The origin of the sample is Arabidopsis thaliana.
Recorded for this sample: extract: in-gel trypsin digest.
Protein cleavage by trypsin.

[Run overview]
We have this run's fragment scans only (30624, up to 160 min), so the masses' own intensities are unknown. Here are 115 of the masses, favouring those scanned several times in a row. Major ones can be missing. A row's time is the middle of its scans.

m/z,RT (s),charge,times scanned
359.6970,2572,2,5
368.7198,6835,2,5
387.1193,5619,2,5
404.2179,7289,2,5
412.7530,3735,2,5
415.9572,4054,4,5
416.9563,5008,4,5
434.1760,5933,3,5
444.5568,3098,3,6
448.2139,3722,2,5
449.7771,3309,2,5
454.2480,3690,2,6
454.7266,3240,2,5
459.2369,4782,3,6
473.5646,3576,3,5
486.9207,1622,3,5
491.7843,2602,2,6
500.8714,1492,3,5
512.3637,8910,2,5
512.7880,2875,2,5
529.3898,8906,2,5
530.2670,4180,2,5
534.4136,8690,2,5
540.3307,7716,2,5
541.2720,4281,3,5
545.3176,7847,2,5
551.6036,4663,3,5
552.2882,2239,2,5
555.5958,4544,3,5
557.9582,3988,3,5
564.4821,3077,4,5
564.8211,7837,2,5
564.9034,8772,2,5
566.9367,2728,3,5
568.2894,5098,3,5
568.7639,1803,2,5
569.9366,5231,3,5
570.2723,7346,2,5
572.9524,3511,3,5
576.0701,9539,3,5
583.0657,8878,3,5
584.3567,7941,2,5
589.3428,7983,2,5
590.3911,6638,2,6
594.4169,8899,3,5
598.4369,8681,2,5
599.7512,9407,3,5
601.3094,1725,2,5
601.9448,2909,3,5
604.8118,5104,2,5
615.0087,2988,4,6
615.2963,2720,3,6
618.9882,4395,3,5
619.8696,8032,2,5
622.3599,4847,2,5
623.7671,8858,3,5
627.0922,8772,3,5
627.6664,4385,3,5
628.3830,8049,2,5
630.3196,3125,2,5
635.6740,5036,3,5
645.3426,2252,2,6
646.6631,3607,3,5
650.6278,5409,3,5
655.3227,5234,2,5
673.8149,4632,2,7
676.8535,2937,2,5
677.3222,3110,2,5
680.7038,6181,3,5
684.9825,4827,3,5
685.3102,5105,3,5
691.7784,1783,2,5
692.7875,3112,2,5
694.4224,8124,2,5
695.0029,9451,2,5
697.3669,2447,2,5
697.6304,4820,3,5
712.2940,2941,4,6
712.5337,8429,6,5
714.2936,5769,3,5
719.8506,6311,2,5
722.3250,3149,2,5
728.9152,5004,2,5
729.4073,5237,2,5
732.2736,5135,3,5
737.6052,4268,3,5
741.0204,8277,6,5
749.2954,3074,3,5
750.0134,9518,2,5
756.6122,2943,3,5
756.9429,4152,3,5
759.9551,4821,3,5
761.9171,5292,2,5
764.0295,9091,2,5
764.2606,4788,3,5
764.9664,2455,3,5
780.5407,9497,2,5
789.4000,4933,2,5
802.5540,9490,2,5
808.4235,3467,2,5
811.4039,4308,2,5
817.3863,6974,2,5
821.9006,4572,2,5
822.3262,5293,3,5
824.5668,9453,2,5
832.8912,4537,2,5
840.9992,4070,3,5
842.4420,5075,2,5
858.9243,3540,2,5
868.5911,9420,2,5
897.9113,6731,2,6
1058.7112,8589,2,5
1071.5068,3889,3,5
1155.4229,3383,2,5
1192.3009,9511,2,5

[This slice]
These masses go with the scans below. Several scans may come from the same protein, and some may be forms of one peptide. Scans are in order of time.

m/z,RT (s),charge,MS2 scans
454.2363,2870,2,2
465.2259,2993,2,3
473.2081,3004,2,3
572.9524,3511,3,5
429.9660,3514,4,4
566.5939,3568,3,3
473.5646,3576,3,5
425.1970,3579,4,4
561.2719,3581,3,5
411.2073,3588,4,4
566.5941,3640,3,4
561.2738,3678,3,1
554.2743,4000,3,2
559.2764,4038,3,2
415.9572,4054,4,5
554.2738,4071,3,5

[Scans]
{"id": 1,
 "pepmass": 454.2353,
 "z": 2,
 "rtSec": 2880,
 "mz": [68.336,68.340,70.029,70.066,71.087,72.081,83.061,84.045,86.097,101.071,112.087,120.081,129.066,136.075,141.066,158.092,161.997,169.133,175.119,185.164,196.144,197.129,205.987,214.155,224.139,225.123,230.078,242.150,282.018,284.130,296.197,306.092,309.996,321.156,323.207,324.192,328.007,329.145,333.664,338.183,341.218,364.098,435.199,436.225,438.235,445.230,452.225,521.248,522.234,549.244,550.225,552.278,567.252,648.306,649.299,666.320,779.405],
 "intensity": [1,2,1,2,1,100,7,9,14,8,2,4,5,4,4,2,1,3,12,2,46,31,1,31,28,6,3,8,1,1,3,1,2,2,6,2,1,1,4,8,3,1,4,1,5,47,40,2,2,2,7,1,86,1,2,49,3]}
Peaks accounted for:
y1	175.119
y2	338.183
y3	452.225
y4	567.252
y4++	284.130
y5	666.320
y5++	333.664
y6	779.405
b2	242.150
b3	341.218
y1-NH3	158.092
y2-NH3	321.156
y3-NH3	435.199
y4-H2O	549.244
y4-NH3	550.225
y5-H2O	648.306
y5-NH3	649.299
b2-H2O	224.139
b2-NH3	225.123
b3-H2O	323.207
b3-NH3	324.192
b4-H2O	438.235
b5-H2O	552.278
a1	101.071
a2	214.155
prec-H2O++	445.230
int(DN)	230.078
int(VDN)	329.145
immonium V	72.081
immonium Q-NH3	84.045
immonium L/I	86.097
immonium R-NH3	112.087
immonium Y	136.075
Sequence: QLVDNYR [confident]
From: Protein argonaute 1 (AGO1, O04379)

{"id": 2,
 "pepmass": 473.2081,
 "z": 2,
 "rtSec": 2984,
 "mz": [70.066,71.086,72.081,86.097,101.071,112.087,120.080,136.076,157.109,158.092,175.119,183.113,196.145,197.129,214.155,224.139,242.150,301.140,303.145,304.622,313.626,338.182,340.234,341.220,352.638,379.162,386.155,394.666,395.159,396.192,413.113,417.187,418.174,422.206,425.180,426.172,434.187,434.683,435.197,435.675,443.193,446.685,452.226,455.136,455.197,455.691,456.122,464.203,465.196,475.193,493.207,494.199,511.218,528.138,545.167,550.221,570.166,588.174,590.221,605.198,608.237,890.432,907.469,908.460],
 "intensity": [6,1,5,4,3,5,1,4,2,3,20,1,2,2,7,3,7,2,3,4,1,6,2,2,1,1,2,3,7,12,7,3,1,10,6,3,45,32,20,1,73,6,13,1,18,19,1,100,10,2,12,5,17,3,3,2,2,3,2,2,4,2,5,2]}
Against scan 1, the neutral mass is about 37.95 Da heavier. Recurring here: scan 1's b2, b3, y1, y2 and y3. Shifted by that mass, divided by the ion's charge: scan 1's y4 to 605.198, y5++ to 352.638.
Peaks accounted for:
y1	175.119
y2	338.182
y3	452.226
y4	605.198
y5++	352.638
b2	242.150
b3	341.220
b4	494.199
b5	608.237
y1-H2O	157.109
y1-NH3	158.092
y3-NH3	435.197
y4-NH3	588.174
b2-H2O	224.139
b5-H2O	590.221
a1	101.071
a2	214.155
prec-H2O++	464.203
immonium V	72.081
immonium L/I	86.097
immonium R-NH3	112.087
immonium Y	136.076
Sequence: QLVDNYR + a calcium ion in place of two protons (+37.947 Da) (site open) [probable]
From: Protein argonaute 1 (AGO1, O04379)

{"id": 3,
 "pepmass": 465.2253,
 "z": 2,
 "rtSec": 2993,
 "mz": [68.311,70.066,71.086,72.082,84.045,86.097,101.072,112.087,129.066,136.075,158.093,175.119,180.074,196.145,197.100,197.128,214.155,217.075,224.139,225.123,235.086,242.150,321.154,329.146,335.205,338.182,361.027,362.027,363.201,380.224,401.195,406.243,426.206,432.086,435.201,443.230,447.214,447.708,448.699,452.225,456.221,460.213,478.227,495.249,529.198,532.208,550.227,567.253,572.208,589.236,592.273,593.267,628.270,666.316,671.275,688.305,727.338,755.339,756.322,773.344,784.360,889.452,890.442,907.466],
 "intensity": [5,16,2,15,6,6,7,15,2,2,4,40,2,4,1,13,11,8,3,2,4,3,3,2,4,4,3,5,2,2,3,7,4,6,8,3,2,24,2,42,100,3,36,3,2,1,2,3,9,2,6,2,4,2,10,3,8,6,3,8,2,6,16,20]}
Against scan 1, this peptide measures about 21.98 Da heavier. Shared peaks include that scan's b2, y1, y2 and y3. Shifted by that mass: scan 1's y4 to 589.236, y5 to 688.305.
Peaks accounted for:
y1	175.119
y2	338.182
y3	452.225
y4	589.236
y5	688.305
y6++	401.195
b2	242.150
b4	478.227
b5	592.273
b6	755.339
y1-NH3	158.093
y2-NH3	321.154
y3-NH3	435.201
y4-NH3	572.208
y5-NH3	671.275
y6-NH3	784.360
b2-H2O	224.139
b2-NH3	225.123
b4-H2O	460.213
a1	101.072
a2	214.155
a6	727.338
prec-H2O++	456.221
immonium V	72.082
immonium Q-NH3	84.045
immonium L/I	86.097
immonium R-NH3	112.087
immonium Y	136.075
Sequence: QLVDNYR with a sodium ion in place of a proton (+21.982 Da); the site is not settled [probable]
From: Protein argonaute 1 (AGO1, O04379)

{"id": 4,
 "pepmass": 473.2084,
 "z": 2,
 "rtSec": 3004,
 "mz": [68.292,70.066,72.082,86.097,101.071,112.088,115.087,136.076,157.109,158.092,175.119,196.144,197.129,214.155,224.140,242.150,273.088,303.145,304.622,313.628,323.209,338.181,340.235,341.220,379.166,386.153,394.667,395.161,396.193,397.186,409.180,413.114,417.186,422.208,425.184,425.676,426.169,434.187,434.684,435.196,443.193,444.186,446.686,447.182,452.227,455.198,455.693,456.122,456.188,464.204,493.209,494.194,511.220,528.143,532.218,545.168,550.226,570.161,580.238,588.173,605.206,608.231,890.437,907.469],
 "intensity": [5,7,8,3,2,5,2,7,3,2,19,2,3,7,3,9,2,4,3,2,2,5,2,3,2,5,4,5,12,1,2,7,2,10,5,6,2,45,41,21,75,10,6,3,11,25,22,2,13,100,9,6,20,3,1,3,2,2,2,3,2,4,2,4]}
The same precursor as scan 2 and at about the same time. Shared peaks include scan 2's b2, b3, b4, b5, y1, y2, y3 and y4.
Peaks accounted for:
y1	175.119
y2	338.181
y3	452.227
y4	605.206
y6++	409.180
b2	242.150
b3	341.220
b4	494.194
b5	608.231
y1-H2O	157.109
y1-NH3	158.092
y3-NH3	435.196
y4-NH3	588.173
b2-H2O	224.140
b3-H2O	323.209
a1	101.071
a2	214.155
a5	580.238
prec-H2O++	464.204
immonium V	72.082
immonium L/I	86.097
immonium R-NH3	112.088
immonium Y	136.076
Sequence: QLVDNYR with a calcium ion in place of two protons (+37.947 Da) (unlocalised) [probable]
From: Protein argonaute 1 (AGO1, O04379)

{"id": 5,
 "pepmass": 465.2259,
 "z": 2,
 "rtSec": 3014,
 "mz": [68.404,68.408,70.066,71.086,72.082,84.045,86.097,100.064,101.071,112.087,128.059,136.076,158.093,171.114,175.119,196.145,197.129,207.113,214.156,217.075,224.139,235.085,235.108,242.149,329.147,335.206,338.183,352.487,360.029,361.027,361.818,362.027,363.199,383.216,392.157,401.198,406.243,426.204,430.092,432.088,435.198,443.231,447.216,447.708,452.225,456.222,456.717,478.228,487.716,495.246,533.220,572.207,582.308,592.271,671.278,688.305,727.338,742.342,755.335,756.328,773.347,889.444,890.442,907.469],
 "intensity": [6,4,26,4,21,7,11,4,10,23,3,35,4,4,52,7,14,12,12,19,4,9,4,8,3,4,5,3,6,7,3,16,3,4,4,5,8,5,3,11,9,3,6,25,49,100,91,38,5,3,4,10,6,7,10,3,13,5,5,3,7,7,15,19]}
The same precursor as scan 3 and at about the same time. Shared peaks include scan 3's b4, b5, b6, y1, y2, y3, y5 and y6++.
Peaks accounted for:
y1	175.119
y2	338.183
y3	452.225
y5	688.305
y6++	401.198
b2	242.149
b4	478.228
b5	592.271
b6	755.335
y1-NH3	158.093
y3-NH3	435.198
y4-NH3	572.207
y5-NH3	671.278
b2-H2O	224.139
a1	101.071
a2	214.156
a6	727.338
prec-H2O++	456.222
prec-NH3++	456.717
immonium V	72.082
immonium Q-NH3	84.045
immonium L/I	86.097
immonium R-NH3	112.087
immonium Y	136.076
Sequence: QLVDNYR and a sodium ion in place of a proton (+21.982 Da), position not fixed by the fragments [probable]
From: Protein argonaute 1 (AGO1, O04379)

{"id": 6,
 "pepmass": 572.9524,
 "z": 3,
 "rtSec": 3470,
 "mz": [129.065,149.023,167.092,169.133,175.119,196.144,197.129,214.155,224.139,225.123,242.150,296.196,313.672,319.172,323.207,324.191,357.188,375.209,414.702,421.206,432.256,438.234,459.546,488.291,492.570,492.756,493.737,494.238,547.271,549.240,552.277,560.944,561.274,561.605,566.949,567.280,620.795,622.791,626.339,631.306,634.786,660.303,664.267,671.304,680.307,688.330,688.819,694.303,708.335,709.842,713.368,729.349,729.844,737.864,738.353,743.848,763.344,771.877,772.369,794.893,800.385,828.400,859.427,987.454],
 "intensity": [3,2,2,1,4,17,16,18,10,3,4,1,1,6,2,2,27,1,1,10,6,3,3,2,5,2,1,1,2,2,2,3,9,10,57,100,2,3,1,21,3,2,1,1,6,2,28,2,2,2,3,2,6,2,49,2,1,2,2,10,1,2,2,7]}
Against scan 1, the neutral mass is about 809.38 Da heavier. Recurring here: that scan's b2 and y1. Shifted by that mass, divided by the ion's charge: that scan's y4++ to 688.819 (y11++ here), y5++ to 738.353 (y12++ here).
Peaks accounted for:
y1	175.119
y3	319.172
y4	432.256
y5	626.339
y5++	313.672
y6	713.368
y6++	357.188
y7	828.400
y7++	414.702
y8++	492.756
y10++	631.306
y11++	688.819
y11+++	459.546
y12++	738.353
y12+++	492.570
y13++	794.893
b2	242.150
y10-NH3++	622.791
y11-NH3++	680.307
y12-H2O++	729.349
y12-NH3++	729.844
b2-H2O	224.139
b2-NH3	225.123
b3-H2O	323.207
b3-NH3	324.191
b4-H2O	438.234
b5-H2O	552.277
b8-NH3	987.454
b8-H2O++	493.737
b10-NH3++	634.786
a2	214.155
prec-H2O+++	566.949
prec-NH3+++	567.280
int(DNYR)	549.240
b8-H2O++ isotope	494.238
Sequence: QLVDNYRDSH(cam)LGSR [probable]
From: Protein argonaute 1 (AGO1, O04379)

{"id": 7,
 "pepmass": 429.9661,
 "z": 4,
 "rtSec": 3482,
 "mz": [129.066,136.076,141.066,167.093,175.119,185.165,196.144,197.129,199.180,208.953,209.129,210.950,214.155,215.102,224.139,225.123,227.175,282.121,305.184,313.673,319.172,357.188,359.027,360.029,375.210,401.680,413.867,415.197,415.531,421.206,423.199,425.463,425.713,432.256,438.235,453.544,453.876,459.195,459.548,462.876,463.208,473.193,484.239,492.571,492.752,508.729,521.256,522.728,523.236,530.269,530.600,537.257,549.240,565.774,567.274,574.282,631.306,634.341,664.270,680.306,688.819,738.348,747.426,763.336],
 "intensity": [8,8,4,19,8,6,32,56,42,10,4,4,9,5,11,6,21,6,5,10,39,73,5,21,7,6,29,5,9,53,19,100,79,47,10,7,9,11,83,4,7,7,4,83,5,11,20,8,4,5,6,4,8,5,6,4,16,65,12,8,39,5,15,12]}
The same neutral mass as scan 6, at another charge and at about the same time. The peaks in common include scan 6's y5++, y6++, y8++, y10++, y11++, y11+++, y12++ and y12+++.
Peaks accounted for:
y1	175.119
y3	319.172
y4	432.256
y5++	313.673
y6++	357.188
y8++	492.752
y9++	574.282
y10++	631.306
y10+++	421.206
y11++	688.819
y11+++	459.548
y12++	738.348
y12+++	492.571
y13+++	530.269
y8-NH3++	484.239
y9-NH3++	565.774
y11-NH3++	680.306
b2-H2O	224.139
b2-NH3	225.123
b4-H2O	438.235
b9-H2O++	537.257
a2	214.155
prec-H2O++++	425.463
prec-NH3++++	425.713
int(VD)	215.102
int(SH(cam))	282.121
int(DNYR)	549.240
immonium Y	136.076
y13+++ isotope	530.600
Sequence: QLVDNYRDSH(cam)LGSR [likely]; else QLVDNYRD(cam)SHLGSR [unlikely]
From: Protein argonaute 1 (AGO1, O04379)

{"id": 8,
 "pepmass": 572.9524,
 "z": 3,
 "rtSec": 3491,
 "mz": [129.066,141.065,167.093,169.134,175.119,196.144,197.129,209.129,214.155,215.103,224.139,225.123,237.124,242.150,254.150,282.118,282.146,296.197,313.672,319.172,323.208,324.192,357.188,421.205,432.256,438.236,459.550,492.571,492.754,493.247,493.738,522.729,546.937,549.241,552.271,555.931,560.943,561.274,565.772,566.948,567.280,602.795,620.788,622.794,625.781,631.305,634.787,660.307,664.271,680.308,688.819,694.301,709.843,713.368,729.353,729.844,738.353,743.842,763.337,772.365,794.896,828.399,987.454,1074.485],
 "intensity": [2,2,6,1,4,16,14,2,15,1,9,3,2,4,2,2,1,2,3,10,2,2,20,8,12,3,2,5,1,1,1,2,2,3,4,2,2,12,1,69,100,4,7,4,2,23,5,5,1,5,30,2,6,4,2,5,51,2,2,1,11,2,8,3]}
Same precursor as scan 6 and at about the same time. Shared peaks include that scan's y7, y8++, y10++, y11++, y11+++, y12++, y12+++ and y13++.
Peaks accounted for:
y1	175.119
y3	319.172
y4	432.256
y5++	313.672
y6	713.368
y6++	357.188
y7	828.399
y8++	492.754
y10++	631.305
y11++	688.819
y11+++	459.550
y12++	738.353
y12+++	492.571
y13++	794.896
b2	242.150
y9-NH3++	565.772
y10-NH3++	622.794
y11-NH3++	680.308
y12-H2O++	729.353
y12-NH3++	729.844
b2-H2O	224.139
b2-NH3	225.123
b3-H2O	323.208
b3-NH3	324.192
b4-H2O	438.236
b8-NH3	987.454
b8-H2O++	493.738
b9-NH3	1074.485
b10-NH3++	634.787
a2	214.155
prec-H2O+++	566.948
prec-NH3+++	567.280
int(VD)	215.103
int(SH(cam))	282.118
int(DNYR)	549.241
Sequence: QLVDNYRDSH(cam)LGSR [probable]
From: Protein argonaute 1 (AGO1, O04379)

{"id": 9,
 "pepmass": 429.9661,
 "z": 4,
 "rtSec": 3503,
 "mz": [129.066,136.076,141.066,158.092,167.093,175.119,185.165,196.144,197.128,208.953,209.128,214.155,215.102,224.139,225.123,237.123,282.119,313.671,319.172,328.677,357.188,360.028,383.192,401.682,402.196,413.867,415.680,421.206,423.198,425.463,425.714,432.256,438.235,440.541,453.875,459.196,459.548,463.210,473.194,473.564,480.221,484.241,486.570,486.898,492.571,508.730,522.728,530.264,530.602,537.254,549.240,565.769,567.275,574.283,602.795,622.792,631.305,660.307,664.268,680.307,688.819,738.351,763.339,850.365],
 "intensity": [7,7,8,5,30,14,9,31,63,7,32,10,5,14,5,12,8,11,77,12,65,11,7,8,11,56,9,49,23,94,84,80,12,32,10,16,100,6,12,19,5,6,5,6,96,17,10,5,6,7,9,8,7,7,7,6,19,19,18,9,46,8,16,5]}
The same neutral mass as scan 6, at another charge. Recurring here: scan 6's y4, y5++, y6++, y10++, y11++, y11+++, y12++ and y12+++.
Peaks accounted for:
y1	175.119
y3	319.172
y4	432.256
y5++	313.671
y6++	357.188
y9++	574.283
y9+++	383.192
y10++	631.305
y10+++	421.206
y11++	688.819
y11+++	459.548
y12++	738.351
y12+++	492.571
y13+++	530.264
y1-NH3	158.092
y8-NH3++	484.241
y9-NH3++	565.769
y10-NH3++	622.792
y11-NH3++	680.307
b2-H2O	224.139
b2-NH3	225.123
b4-H2O	438.235
b9-H2O++	537.254
a2	214.155
prec-H2O++++	425.463
prec-NH3++++	425.714
int(VD)	215.102
int(SH(cam))	282.119
int(DNYR)	549.240
immonium Y	136.076
y13+++ isotope	530.602
Sequence: QLVDNYRDSH(cam)LGSR [likely]; else QLVDNYRD(cam)SHLGSR [unlikely]
From: Protein argonaute 1 (AGO1, O04379)

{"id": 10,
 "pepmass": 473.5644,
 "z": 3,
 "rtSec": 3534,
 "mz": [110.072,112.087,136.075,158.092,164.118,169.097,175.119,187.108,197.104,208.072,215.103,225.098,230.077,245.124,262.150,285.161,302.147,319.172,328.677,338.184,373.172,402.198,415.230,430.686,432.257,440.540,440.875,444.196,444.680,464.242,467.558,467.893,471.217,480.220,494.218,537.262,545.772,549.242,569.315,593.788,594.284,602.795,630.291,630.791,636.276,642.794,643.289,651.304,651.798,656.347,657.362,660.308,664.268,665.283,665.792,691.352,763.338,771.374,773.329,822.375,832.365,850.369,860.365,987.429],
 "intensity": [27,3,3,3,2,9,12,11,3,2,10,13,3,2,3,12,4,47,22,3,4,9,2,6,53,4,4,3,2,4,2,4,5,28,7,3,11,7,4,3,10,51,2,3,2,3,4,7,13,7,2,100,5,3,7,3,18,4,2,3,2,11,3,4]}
Relative to scan 6, this peptide measures about 298.16 Da lighter. Shared peaks include that scan's y1, y3 and y4.
Peaks accounted for:
y1	175.119
y2	262.150
y3	319.172
y4	432.257
y5	569.315
y5++	285.161
y6	656.347
y6++	328.677
y7	771.374
y8++	464.242
y9++	545.772
y10++	602.795
y10+++	402.198
y11++	660.308
y11+++	440.540
b2	215.103
b6	763.338
b7	850.369
b8	987.429
b8++	494.218
y1-NH3	158.092
y2-NH3	245.124
y3-NH3	302.147
y4-NH3	415.230
y9-NH3++	537.262
y10-H2O++	593.788
y10-NH3++	594.284
y11-H2O++	651.304
y11-NH3++	651.798
b7-H2O	832.365
a2	187.108
a7	822.375
prec-H2O+++	467.558
prec-NH3+++	467.893
int(SH-CO)	197.104
int(SH)	225.098
int(DN)	230.077
int(SHL)	338.184
int(DNYR)	549.242
immonium H	110.072
immonium R-NH3	112.087
immonium Y	136.075
y11+++ isotope	440.875
Sequence: VDNYRDSHLGSR [confident]
From: Protein argonaute 1 (AGO1, O04379)

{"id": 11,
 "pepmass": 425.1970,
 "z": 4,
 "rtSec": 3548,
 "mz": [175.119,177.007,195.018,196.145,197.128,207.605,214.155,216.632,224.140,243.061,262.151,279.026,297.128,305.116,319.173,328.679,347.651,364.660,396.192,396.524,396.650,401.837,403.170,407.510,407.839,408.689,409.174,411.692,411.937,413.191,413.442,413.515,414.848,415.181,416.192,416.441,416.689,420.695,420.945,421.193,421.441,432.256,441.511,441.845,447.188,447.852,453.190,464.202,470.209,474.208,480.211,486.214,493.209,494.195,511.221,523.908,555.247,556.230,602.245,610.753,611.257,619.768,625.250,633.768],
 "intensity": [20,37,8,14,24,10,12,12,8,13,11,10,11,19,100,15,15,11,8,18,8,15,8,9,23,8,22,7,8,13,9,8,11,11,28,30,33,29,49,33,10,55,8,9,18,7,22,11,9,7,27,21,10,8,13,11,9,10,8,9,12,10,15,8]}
Against scan 6, this peptide measures about 19.08 Da lighter. The peaks in common include scan 6's y1, y3 and y4. Shifted by that mass, divided by the ion's charge: scan 6's y11+++ to 453.190, y12+++ to 486.214.
Peaks accounted for:
y1	175.119
y2	262.151
y3	319.173
y4	432.256
y4++	216.632
y6++	328.679
y11+++	453.190
y12+++	486.214
y13+++	523.908
b4	494.195
b7++	464.202
b10++	633.768
b2-H2O	224.140
b9-H2O++	556.230
b10-NH3++	625.250
a2	214.155
prec-H2O++++	420.695
prec-NH3++++	420.945
prec-NH3++++ isotope	421.193
prec-NH3++++ 2nd isotope	421.441
Sequence: QLVDNYRDSHLGSR with a calcium ion in place of two protons (+37.947 Da); the site is not settled [probable]
From: Protein argonaute 1 (AGO1, O04379)

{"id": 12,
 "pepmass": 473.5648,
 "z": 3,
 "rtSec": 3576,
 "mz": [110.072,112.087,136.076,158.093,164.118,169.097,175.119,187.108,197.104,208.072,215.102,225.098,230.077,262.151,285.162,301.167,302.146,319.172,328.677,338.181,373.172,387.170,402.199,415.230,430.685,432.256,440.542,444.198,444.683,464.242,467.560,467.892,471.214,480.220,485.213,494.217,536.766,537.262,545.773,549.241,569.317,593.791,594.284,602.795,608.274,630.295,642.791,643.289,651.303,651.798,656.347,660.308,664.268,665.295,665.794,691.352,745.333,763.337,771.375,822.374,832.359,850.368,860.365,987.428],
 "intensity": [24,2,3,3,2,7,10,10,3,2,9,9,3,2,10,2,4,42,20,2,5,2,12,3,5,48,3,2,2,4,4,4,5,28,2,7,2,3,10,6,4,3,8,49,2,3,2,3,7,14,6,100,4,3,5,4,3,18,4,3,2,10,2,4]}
The same precursor as scan 10. The peaks in common include that scan's y6++, y7, y8++, y9++, y10++, y10+++, y11++ and y11+++.
Peaks accounted for:
y1	175.119
y2	262.151
y3	319.172
y4	432.256
y5	569.317
y5++	285.162
y6	656.347
y6++	328.677
y7	771.375
y8++	464.242
y9++	545.773
y10++	602.795
y10+++	402.199
y11++	660.308
y11+++	440.542
b2	215.102
b6	763.337
b7	850.368
b8	987.428
b8++	494.217
y1-NH3	158.093
y3-NH3	302.146
y4-NH3	415.230
y9-H2O++	536.766
y9-NH3++	537.262
y10-H2O++	593.791
y10-NH3++	594.284
y11-H2O++	651.303
y11-NH3++	651.798
b5-H2O	630.295
b6-H2O	745.333
b7-H2O	832.359
b8-H2O++	485.213
a2	187.108
a7	822.374
prec-H2O+++	467.560
prec-NH3+++	467.892
int(SH-CO)	197.104
int(SH)	225.098
int(DN)	230.077
int(SHL)	338.181
int(DNYR)	549.241
immonium H	110.072
immonium R-NH3	112.087
immonium Y	136.076
Sequence: VDNYRDSHLGSR [confident]
From: Protein argonaute 1 (AGO1, O04379)

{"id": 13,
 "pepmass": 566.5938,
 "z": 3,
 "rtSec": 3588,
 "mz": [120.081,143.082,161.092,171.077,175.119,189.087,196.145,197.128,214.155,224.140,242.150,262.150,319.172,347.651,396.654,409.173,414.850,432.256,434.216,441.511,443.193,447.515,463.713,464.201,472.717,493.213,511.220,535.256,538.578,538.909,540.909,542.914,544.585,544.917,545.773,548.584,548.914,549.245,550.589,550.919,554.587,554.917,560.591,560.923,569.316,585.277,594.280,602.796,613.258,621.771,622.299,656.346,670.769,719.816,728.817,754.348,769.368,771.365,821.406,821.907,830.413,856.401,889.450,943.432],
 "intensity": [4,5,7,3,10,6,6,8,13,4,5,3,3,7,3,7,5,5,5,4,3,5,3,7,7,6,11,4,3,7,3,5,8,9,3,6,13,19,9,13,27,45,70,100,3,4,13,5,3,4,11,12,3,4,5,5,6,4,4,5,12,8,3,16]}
The same neutral mass as scan 11, in a different charge state. The peaks in common include that scan's b7++, y1, y2, y3 and y4.
Peaks accounted for:
y1	175.119
y2	262.150
y3	319.172
y4	432.256
y5	569.316
y6	656.346
y7	771.365
y9++	545.773
y10++	602.796
y12++	728.817
b2	242.150
b7++	464.201
y7-NH3	754.348
y10-NH3++	594.280
y11-NH3++	670.769
y12-H2O++	719.816
b2-H2O	224.140
a2	214.155
prec-H2O+++	560.591
prec-NH3+++	560.923
int(NYR)	434.216
int(NYRD)	549.245
Sequence: QLVDNYRDSHLGSR with a calcium ion in place of two protons (+37.947 Da) (unlocalised) [probable]
From: Protein argonaute 1 (AGO1, O04379)

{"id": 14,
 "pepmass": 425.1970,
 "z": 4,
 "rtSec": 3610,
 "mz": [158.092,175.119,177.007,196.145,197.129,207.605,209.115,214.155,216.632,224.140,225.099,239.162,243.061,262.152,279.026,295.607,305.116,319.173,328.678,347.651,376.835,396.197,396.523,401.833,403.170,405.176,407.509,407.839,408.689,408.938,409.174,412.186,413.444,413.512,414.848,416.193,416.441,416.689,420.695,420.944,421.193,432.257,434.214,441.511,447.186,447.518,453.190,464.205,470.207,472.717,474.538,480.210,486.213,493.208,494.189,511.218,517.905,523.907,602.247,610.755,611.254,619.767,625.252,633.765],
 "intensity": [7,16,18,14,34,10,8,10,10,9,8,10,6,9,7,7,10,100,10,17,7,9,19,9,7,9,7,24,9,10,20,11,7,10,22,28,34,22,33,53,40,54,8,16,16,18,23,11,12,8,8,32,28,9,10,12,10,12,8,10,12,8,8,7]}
The same precursor as scan 11. Recurring here: that scan's y2, y3, y4, y4++, y6++, y11+++, y12+++ and y13+++.
Peaks accounted for:
y1	175.119
y2	262.152
y3	319.173
y4	432.257
y4++	216.632
y6++	328.678
y11+++	453.190
y12+++	486.213
y13+++	523.907
b4	494.189
b7++	464.205
b10++	633.765
y1-NH3	158.092
b2-H2O	224.140
b10-NH3++	625.252
a2	214.155
prec-H2O++++	420.695
prec-NH3++++	420.944
int(NYR)	434.214
prec-NH3++++ isotope	421.193
Sequence: QLVDNYRDSHLGSR and a calcium ion in place of two protons (+37.947 Da), position not fixed by the fragments [probable]
From: Protein argonaute 1 (AGO1, O04379)

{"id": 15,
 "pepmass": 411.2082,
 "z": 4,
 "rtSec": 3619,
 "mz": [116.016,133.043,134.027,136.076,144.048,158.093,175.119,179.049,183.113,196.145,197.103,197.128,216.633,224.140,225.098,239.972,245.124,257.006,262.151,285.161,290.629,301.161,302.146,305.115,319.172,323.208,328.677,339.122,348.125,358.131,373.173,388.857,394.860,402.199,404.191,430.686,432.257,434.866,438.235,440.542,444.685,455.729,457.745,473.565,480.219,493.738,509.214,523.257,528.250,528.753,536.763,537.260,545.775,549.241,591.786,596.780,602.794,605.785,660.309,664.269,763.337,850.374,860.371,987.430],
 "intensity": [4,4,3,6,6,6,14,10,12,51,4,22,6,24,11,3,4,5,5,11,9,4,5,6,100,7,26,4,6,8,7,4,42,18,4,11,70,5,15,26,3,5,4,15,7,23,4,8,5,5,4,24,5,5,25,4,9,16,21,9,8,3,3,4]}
Peaks accounted for: nothing assigned
Sequence: unidentified

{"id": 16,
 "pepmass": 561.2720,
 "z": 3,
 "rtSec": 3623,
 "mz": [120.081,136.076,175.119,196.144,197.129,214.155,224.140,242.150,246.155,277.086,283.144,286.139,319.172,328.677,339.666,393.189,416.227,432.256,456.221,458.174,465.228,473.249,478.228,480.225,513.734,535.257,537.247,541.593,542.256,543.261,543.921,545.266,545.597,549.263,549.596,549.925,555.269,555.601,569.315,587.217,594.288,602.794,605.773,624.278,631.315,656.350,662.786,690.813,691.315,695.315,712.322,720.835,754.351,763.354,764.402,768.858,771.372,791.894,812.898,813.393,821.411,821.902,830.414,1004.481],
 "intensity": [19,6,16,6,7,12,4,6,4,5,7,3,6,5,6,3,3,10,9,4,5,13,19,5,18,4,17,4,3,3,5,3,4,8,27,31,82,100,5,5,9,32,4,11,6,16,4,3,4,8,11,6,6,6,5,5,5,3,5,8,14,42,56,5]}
Against scan 6, this peptide measures about 35.04 Da lighter. The peaks in common include that scan's b2, y1, y3 and y4. Moved by the same mass, divided by the ion's charge: scan 6's y12++ to 720.835.
Peaks accounted for:
y1	175.119
y3	319.172
y4	432.256
y5	569.315
y6	656.350
y6++	328.677
y7	771.372
y10++	602.794
y12++	720.835
b2	242.150
b4	478.228
b7++	456.221
b8++	513.734
b13++	754.351
y11-NH3++	662.786
y12-NH3++	712.322
y13-NH3++	768.858
b2-H2O	224.140
a2	214.155
prec-H2O+++	555.269
prec-NH3+++	555.601
immonium Y	136.076
Sequence: QLVDNYRDSHLGSR and a sodium ion in place of a proton (+21.982 Da), position not fixed by the fragments [probable]
From: Protein argonaute 1 (AGO1, O04379)

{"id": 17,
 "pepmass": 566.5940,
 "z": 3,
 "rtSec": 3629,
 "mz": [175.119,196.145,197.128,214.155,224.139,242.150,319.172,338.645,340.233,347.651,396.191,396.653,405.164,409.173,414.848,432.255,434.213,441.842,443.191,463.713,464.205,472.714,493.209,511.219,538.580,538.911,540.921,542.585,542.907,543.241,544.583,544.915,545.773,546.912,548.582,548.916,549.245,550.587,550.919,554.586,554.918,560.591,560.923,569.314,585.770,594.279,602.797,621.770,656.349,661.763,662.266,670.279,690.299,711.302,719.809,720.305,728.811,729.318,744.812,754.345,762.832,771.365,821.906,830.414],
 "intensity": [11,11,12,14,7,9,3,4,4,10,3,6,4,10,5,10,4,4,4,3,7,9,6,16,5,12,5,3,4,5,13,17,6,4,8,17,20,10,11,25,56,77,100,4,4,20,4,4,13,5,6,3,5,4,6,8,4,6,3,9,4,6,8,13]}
Same precursor as scan 13. The peaks in common include that scan's y3, y4, y5, y6, y7, y9++, y10++ and y12++.
Peaks accounted for:
y1	175.119
y3	319.172
y4	432.255
y5	569.314
y6	656.349
y7	771.365
y9++	545.773
y10++	602.797
y12++	728.811
b2	242.150
b7++	464.205
b11++	690.299
y7-NH3	754.345
y10-NH3++	594.279
y11-H2O++	670.279
y12-H2O++	719.809
y12-NH3++	720.305
b2-H2O	224.139
a2	214.155
prec-H2O+++	560.591
prec-NH3+++	560.923
int(NYR)	434.213
y12++ isotope	729.318
Sequence: QLVDNYRDSHLGSR + a calcium ion in place of two protons (+37.947 Da) (site open) [probable]
From: Protein argonaute 1 (AGO1, O04379)

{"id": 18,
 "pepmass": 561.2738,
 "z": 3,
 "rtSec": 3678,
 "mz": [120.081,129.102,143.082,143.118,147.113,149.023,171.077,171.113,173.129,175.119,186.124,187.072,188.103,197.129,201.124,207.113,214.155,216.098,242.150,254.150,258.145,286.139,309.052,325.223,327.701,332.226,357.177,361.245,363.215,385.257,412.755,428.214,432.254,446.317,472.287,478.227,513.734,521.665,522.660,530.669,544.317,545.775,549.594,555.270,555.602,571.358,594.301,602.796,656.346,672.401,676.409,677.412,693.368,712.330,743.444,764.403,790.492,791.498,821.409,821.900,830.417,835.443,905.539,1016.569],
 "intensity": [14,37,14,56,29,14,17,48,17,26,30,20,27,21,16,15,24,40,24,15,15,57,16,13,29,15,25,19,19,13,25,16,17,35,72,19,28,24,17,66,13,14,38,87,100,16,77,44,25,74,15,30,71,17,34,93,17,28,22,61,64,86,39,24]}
Peaks accounted for:
y1	175.119
y4	432.254
y6	656.346
y9++	545.775
y10++	602.796
b2	242.150
b4	478.227
b8++	513.734
a2	214.155
prec-H2O+++	555.270
prec-NH3+++	555.602
Sequence: QLVDNYRDSHLGSR + a sodium ion in place of a proton (+21.982 Da) (site open) [possible]
From: Protein argonaute 1 (AGO1, O04379), if the peptide is right

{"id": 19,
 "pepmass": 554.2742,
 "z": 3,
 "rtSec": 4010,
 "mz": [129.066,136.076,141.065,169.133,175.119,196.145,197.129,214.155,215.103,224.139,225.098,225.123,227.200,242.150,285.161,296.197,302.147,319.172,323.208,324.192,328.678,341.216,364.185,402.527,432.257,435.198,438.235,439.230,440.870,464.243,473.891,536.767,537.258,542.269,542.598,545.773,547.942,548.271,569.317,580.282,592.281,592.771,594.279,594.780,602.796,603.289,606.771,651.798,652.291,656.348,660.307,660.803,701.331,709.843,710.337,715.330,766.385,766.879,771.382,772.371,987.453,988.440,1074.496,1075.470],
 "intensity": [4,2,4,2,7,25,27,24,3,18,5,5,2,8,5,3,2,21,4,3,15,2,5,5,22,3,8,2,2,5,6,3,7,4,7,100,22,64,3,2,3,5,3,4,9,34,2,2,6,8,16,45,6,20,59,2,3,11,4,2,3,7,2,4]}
Relative to scan 6, this peptide measures about 56.03 Da lighter. Shared peaks include scan 6's b2, y1, y3 and y4. Shifted by that mass, divided by the ion's charge: scan 6's y10++ to 603.289, y11++ to 660.803, y11+++ to 440.870, y12++ to 710.337, y12+++ to 473.891.
Peaks accounted for:
y1	175.119
y3	319.172
y4	432.257
y5	569.317
y5++	285.161
y6	656.348
y6++	328.678
y7	771.382
y8++	464.243
y9++	545.773
y10++	603.289
y11++	660.803
y11+++	440.870
y12++	710.337
y12+++	473.891
y13++	766.879
b2	242.150
b3	341.216
y3-NH3	302.147
y9-H2O++	536.767
y9-NH3++	537.258
y10-H2O++	594.279
y10-NH3++	594.780
y11-H2O++	651.798
y11-NH3++	652.291
y12-H2O++	701.331
b2-H2O	224.139
b2-NH3	225.123
b3-H2O	323.208
b3-NH3	324.192
b4-H2O	438.235
b8-H2O	987.453
b8-NH3	988.440
b9-H2O	1074.496
b9-NH3	1075.470
b10-NH3++	606.771
a2	214.155
prec-H2O+++	548.271
int(VD)	215.103
int(SH)	225.098
int(N(deam)YR)	435.198
immonium Y	136.076
Sequence: QLVDN(deam)YRDSHLGSR [confident]
From: Protein argonaute 1 (AGO1, O04379)

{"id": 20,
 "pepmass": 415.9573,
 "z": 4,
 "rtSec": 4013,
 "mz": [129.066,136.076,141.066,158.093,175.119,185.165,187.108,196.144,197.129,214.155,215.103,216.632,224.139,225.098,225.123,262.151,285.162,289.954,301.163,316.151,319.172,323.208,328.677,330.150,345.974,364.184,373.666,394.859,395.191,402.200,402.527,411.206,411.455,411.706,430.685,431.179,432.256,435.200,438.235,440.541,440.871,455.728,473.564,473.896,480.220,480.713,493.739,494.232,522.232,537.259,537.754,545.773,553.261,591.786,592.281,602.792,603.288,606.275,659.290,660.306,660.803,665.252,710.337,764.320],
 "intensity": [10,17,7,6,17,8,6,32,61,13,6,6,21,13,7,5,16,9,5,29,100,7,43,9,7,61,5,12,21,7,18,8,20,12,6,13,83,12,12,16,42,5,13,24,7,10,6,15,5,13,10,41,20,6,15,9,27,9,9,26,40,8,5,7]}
The same neutral mass as scan 19, in a different charge state and at about the same time. Shared peaks include that scan's y5++, y6++, y9++, y10++, y11++, y11+++, y12++ and y12+++.
Peaks accounted for:
y1	175.119
y2	262.151
y3	319.172
y4	432.256
y4++	216.632
y5++	285.162
y6++	328.677
y9++	545.773
y9+++	364.184
y10++	603.288
y10+++	402.527
y11++	660.803
y11+++	440.871
y12++	710.337
y12+++	473.896
y1-NH3	158.093
y3-H2O	301.163
y8-NH3++	455.728
y9-NH3++	537.259
b2-H2O	224.139
b2-NH3	225.123
b3-H2O	323.208
b4-H2O	438.235
b5-H2O	553.261
b8-H2O++	494.232
b9-H2O++	537.754
b10-H2O++	606.275
a2	214.155
prec-H2O++++	411.455
prec-NH3++++	411.706
int(VD-CO)	187.108
int(VD)	215.103
int(SH)	225.098
int(N(deam)YR)	435.200
int(YRDS)	522.232
immonium Y	136.076
Sequence: QLVDN(deam)YRDSHLGSR [confident]
From: Protein argonaute 1 (AGO1, O04379)

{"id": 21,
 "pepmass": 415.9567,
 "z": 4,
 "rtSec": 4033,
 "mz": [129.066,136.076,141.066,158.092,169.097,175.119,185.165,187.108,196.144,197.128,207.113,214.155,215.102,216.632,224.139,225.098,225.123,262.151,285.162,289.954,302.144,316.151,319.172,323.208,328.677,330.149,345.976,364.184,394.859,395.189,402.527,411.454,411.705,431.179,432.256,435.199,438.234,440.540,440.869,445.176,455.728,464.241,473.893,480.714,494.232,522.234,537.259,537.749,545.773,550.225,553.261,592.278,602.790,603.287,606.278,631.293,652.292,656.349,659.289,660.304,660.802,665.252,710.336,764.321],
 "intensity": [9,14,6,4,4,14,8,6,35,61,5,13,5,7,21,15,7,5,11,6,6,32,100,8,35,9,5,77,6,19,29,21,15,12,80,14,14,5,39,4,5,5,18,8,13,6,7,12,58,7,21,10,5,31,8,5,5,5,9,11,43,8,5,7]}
Same precursor as scan 20 and at about the same time. Shared peaks include that scan's y9++, y9+++, y10++, y10+++, y11++, y11+++, y12++ and y12+++.
Peaks accounted for:
y1	175.119
y2	262.151
y3	319.172
y4	432.256
y4++	216.632
y5++	285.162
y6	656.349
y6++	328.677
y8++	464.241
y9++	545.773
y9+++	364.184
y10++	603.287
y10+++	402.527
y11++	660.802
y11+++	440.869
y12++	710.336
y12+++	473.893
y1-NH3	158.092
y3-NH3	302.144
y8-NH3++	455.728
y9-NH3++	537.259
y11-NH3++	652.292
b2-H2O	224.139
b2-NH3	225.123
b3-H2O	323.208
b4-H2O	438.234
b5-H2O	553.261
b8-H2O++	494.232
b9-H2O++	537.749
b10-H2O++	606.278
a2	214.155
prec-H2O++++	411.454
int(VD-CO)	187.108
int(VD)	215.102
int(SH)	225.098
int(N(deam)YR)	435.199
int(YRDS)	522.234
int(DN(deam)YR)	550.225
immonium Y	136.076
prec-H2O++++ isotope	411.705
Sequence: QLVDN(deam)YRDSHLGSR [confident]
From: Protein argonaute 1 (AGO1, O04379)

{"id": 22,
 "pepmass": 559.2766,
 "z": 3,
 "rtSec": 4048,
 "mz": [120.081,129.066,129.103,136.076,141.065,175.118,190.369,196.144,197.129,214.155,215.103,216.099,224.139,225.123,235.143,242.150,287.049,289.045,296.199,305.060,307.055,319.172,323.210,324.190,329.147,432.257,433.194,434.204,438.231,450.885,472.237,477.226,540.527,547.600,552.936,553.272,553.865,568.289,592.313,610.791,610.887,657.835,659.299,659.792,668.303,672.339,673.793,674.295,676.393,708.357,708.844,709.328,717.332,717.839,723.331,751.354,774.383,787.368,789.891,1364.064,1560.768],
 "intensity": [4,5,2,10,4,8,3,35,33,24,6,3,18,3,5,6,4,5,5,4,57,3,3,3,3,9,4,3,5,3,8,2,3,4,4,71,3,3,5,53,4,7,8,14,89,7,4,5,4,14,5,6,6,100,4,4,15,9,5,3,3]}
Against scan 6, this peptide measures about 41.03 Da lighter. The peaks in common include that scan's b2, y1, y3 and y4. Moved by the same mass, divided by the ion's charge: that scan's y6 to 672.339, y7 to 787.368, y8++ to 472.237, y10++ to 610.791, y11++ to 668.303.
Peaks accounted for:
y1	175.118
y3	319.172
y4	432.257
y6	672.339
y7	787.368
y8++	472.237
y10++	610.791
y11++	668.303
y12++	717.839
y13++	774.383
b2	242.150
b13++	751.354
y5-NH3	568.289
y11-H2O++	659.299
y11-NH3++	659.792
y12-NH3++	709.328
b2-H2O	224.139
b2-NH3	225.123
b3-H2O	323.210
b3-NH3	324.190
b4-H2O	438.231
a2	214.155
prec-H2O+++	553.272
int(VD)	215.103
int(VDN)	329.147
immonium Y	136.076
Sequence: QLVDNYRDSH(ox)LGSR [likely]
From: Protein argonaute 1 (AGO1, O04379), if the peptide is right

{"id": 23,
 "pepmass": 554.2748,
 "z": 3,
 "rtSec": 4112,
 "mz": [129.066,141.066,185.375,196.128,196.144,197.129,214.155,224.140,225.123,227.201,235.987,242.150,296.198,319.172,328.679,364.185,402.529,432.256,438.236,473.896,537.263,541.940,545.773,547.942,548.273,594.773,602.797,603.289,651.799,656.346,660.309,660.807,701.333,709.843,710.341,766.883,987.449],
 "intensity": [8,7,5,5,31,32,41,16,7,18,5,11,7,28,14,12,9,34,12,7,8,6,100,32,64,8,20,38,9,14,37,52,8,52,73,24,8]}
The same precursor as scan 19, but 2 min later. The peaks in common include that scan's y6, y6++, y9++, y10++, y11++, y12++, y12+++ and y13++.
Peaks accounted for:
y3	319.172
y4	432.256
y6	656.346
y6++	328.679
y9++	545.773
y10++	603.289
y11++	660.807
y12++	710.341
y12+++	473.896
y13++	766.883
b2	242.150
y9-NH3++	537.263
y10-NH3++	594.773
y11-H2O++	651.799
y12-H2O++	701.333
b2-H2O	224.140
b2-NH3	225.123
b4-H2O	438.236
b8-H2O	987.449
a2	214.155
prec-H2O+++	548.273
Sequence: QLVDN(deam)YRDSHLGSR [probable]
From: Protein argonaute 1 (AGO1, O04379)

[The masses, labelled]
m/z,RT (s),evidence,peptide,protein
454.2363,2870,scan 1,QLVDNYR,AGO1
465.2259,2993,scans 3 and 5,QLVDNYR with a sodium ion in place of a proton (+21.982 Da) (unlocalised),AGO1
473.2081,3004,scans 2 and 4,"QLVDNYR and a calcium ion in place of two protons (+37.947 Da), position not fixed by the fragments",AGO1
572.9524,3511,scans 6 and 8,QLVDNYRDSH(cam)LGSR,AGO1
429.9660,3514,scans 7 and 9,QLVDNYRDSH(cam)LGSR (site uncertain),AGO1
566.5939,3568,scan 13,QLVDNYRDSHLGSR with a calcium ion in place of two protons (+37.947 Da) (unlocalised),AGO1
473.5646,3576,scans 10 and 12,VDNYRDSHLGSR,AGO1
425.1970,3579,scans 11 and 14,"QLVDNYRDSHLGSR and a calcium ion in place of two protons (+37.947 Da), position not fixed by the fragments",AGO1
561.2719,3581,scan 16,"QLVDNYRDSHLGSR, carrying a sodium ion in place of a proton (+21.982 Da) at an undetermined site",AGO1
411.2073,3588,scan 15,unassigned,-
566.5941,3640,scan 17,QLVDNYRDSHLGSR with a calcium ion in place of two protons (+37.947 Da) (unlocalised),AGO1
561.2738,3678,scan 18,"QLVDNYRDSHLGSR and a sodium ion in place of a proton (+21.982 Da), position not fixed by the fragments (only a guess)","AGO1, if the peptide is right"
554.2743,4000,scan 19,QLVDN(deam)YRDSHLGSR,AGO1
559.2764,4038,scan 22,QLVDNYRDSH(ox)LGSR (uncertain),"AGO1, if the peptide is right"
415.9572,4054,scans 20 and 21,QLVDN(deam)YRDSHLGSR,AGO1
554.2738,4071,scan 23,QLVDN(deam)YRDSHLGSR,AGO1

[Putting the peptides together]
- Scans 1, 2, 3, 4, 5, 6, 7, 8, 9, 10, 11, 12, 13, 14, 16, 17, 19, 20, 21 and 23: 3 peptides of Protein argonaute 1 (AGO1, O04379). These scans cover residues 231-244 of its 1048 residues. Scans 18 and 22 may belong here too.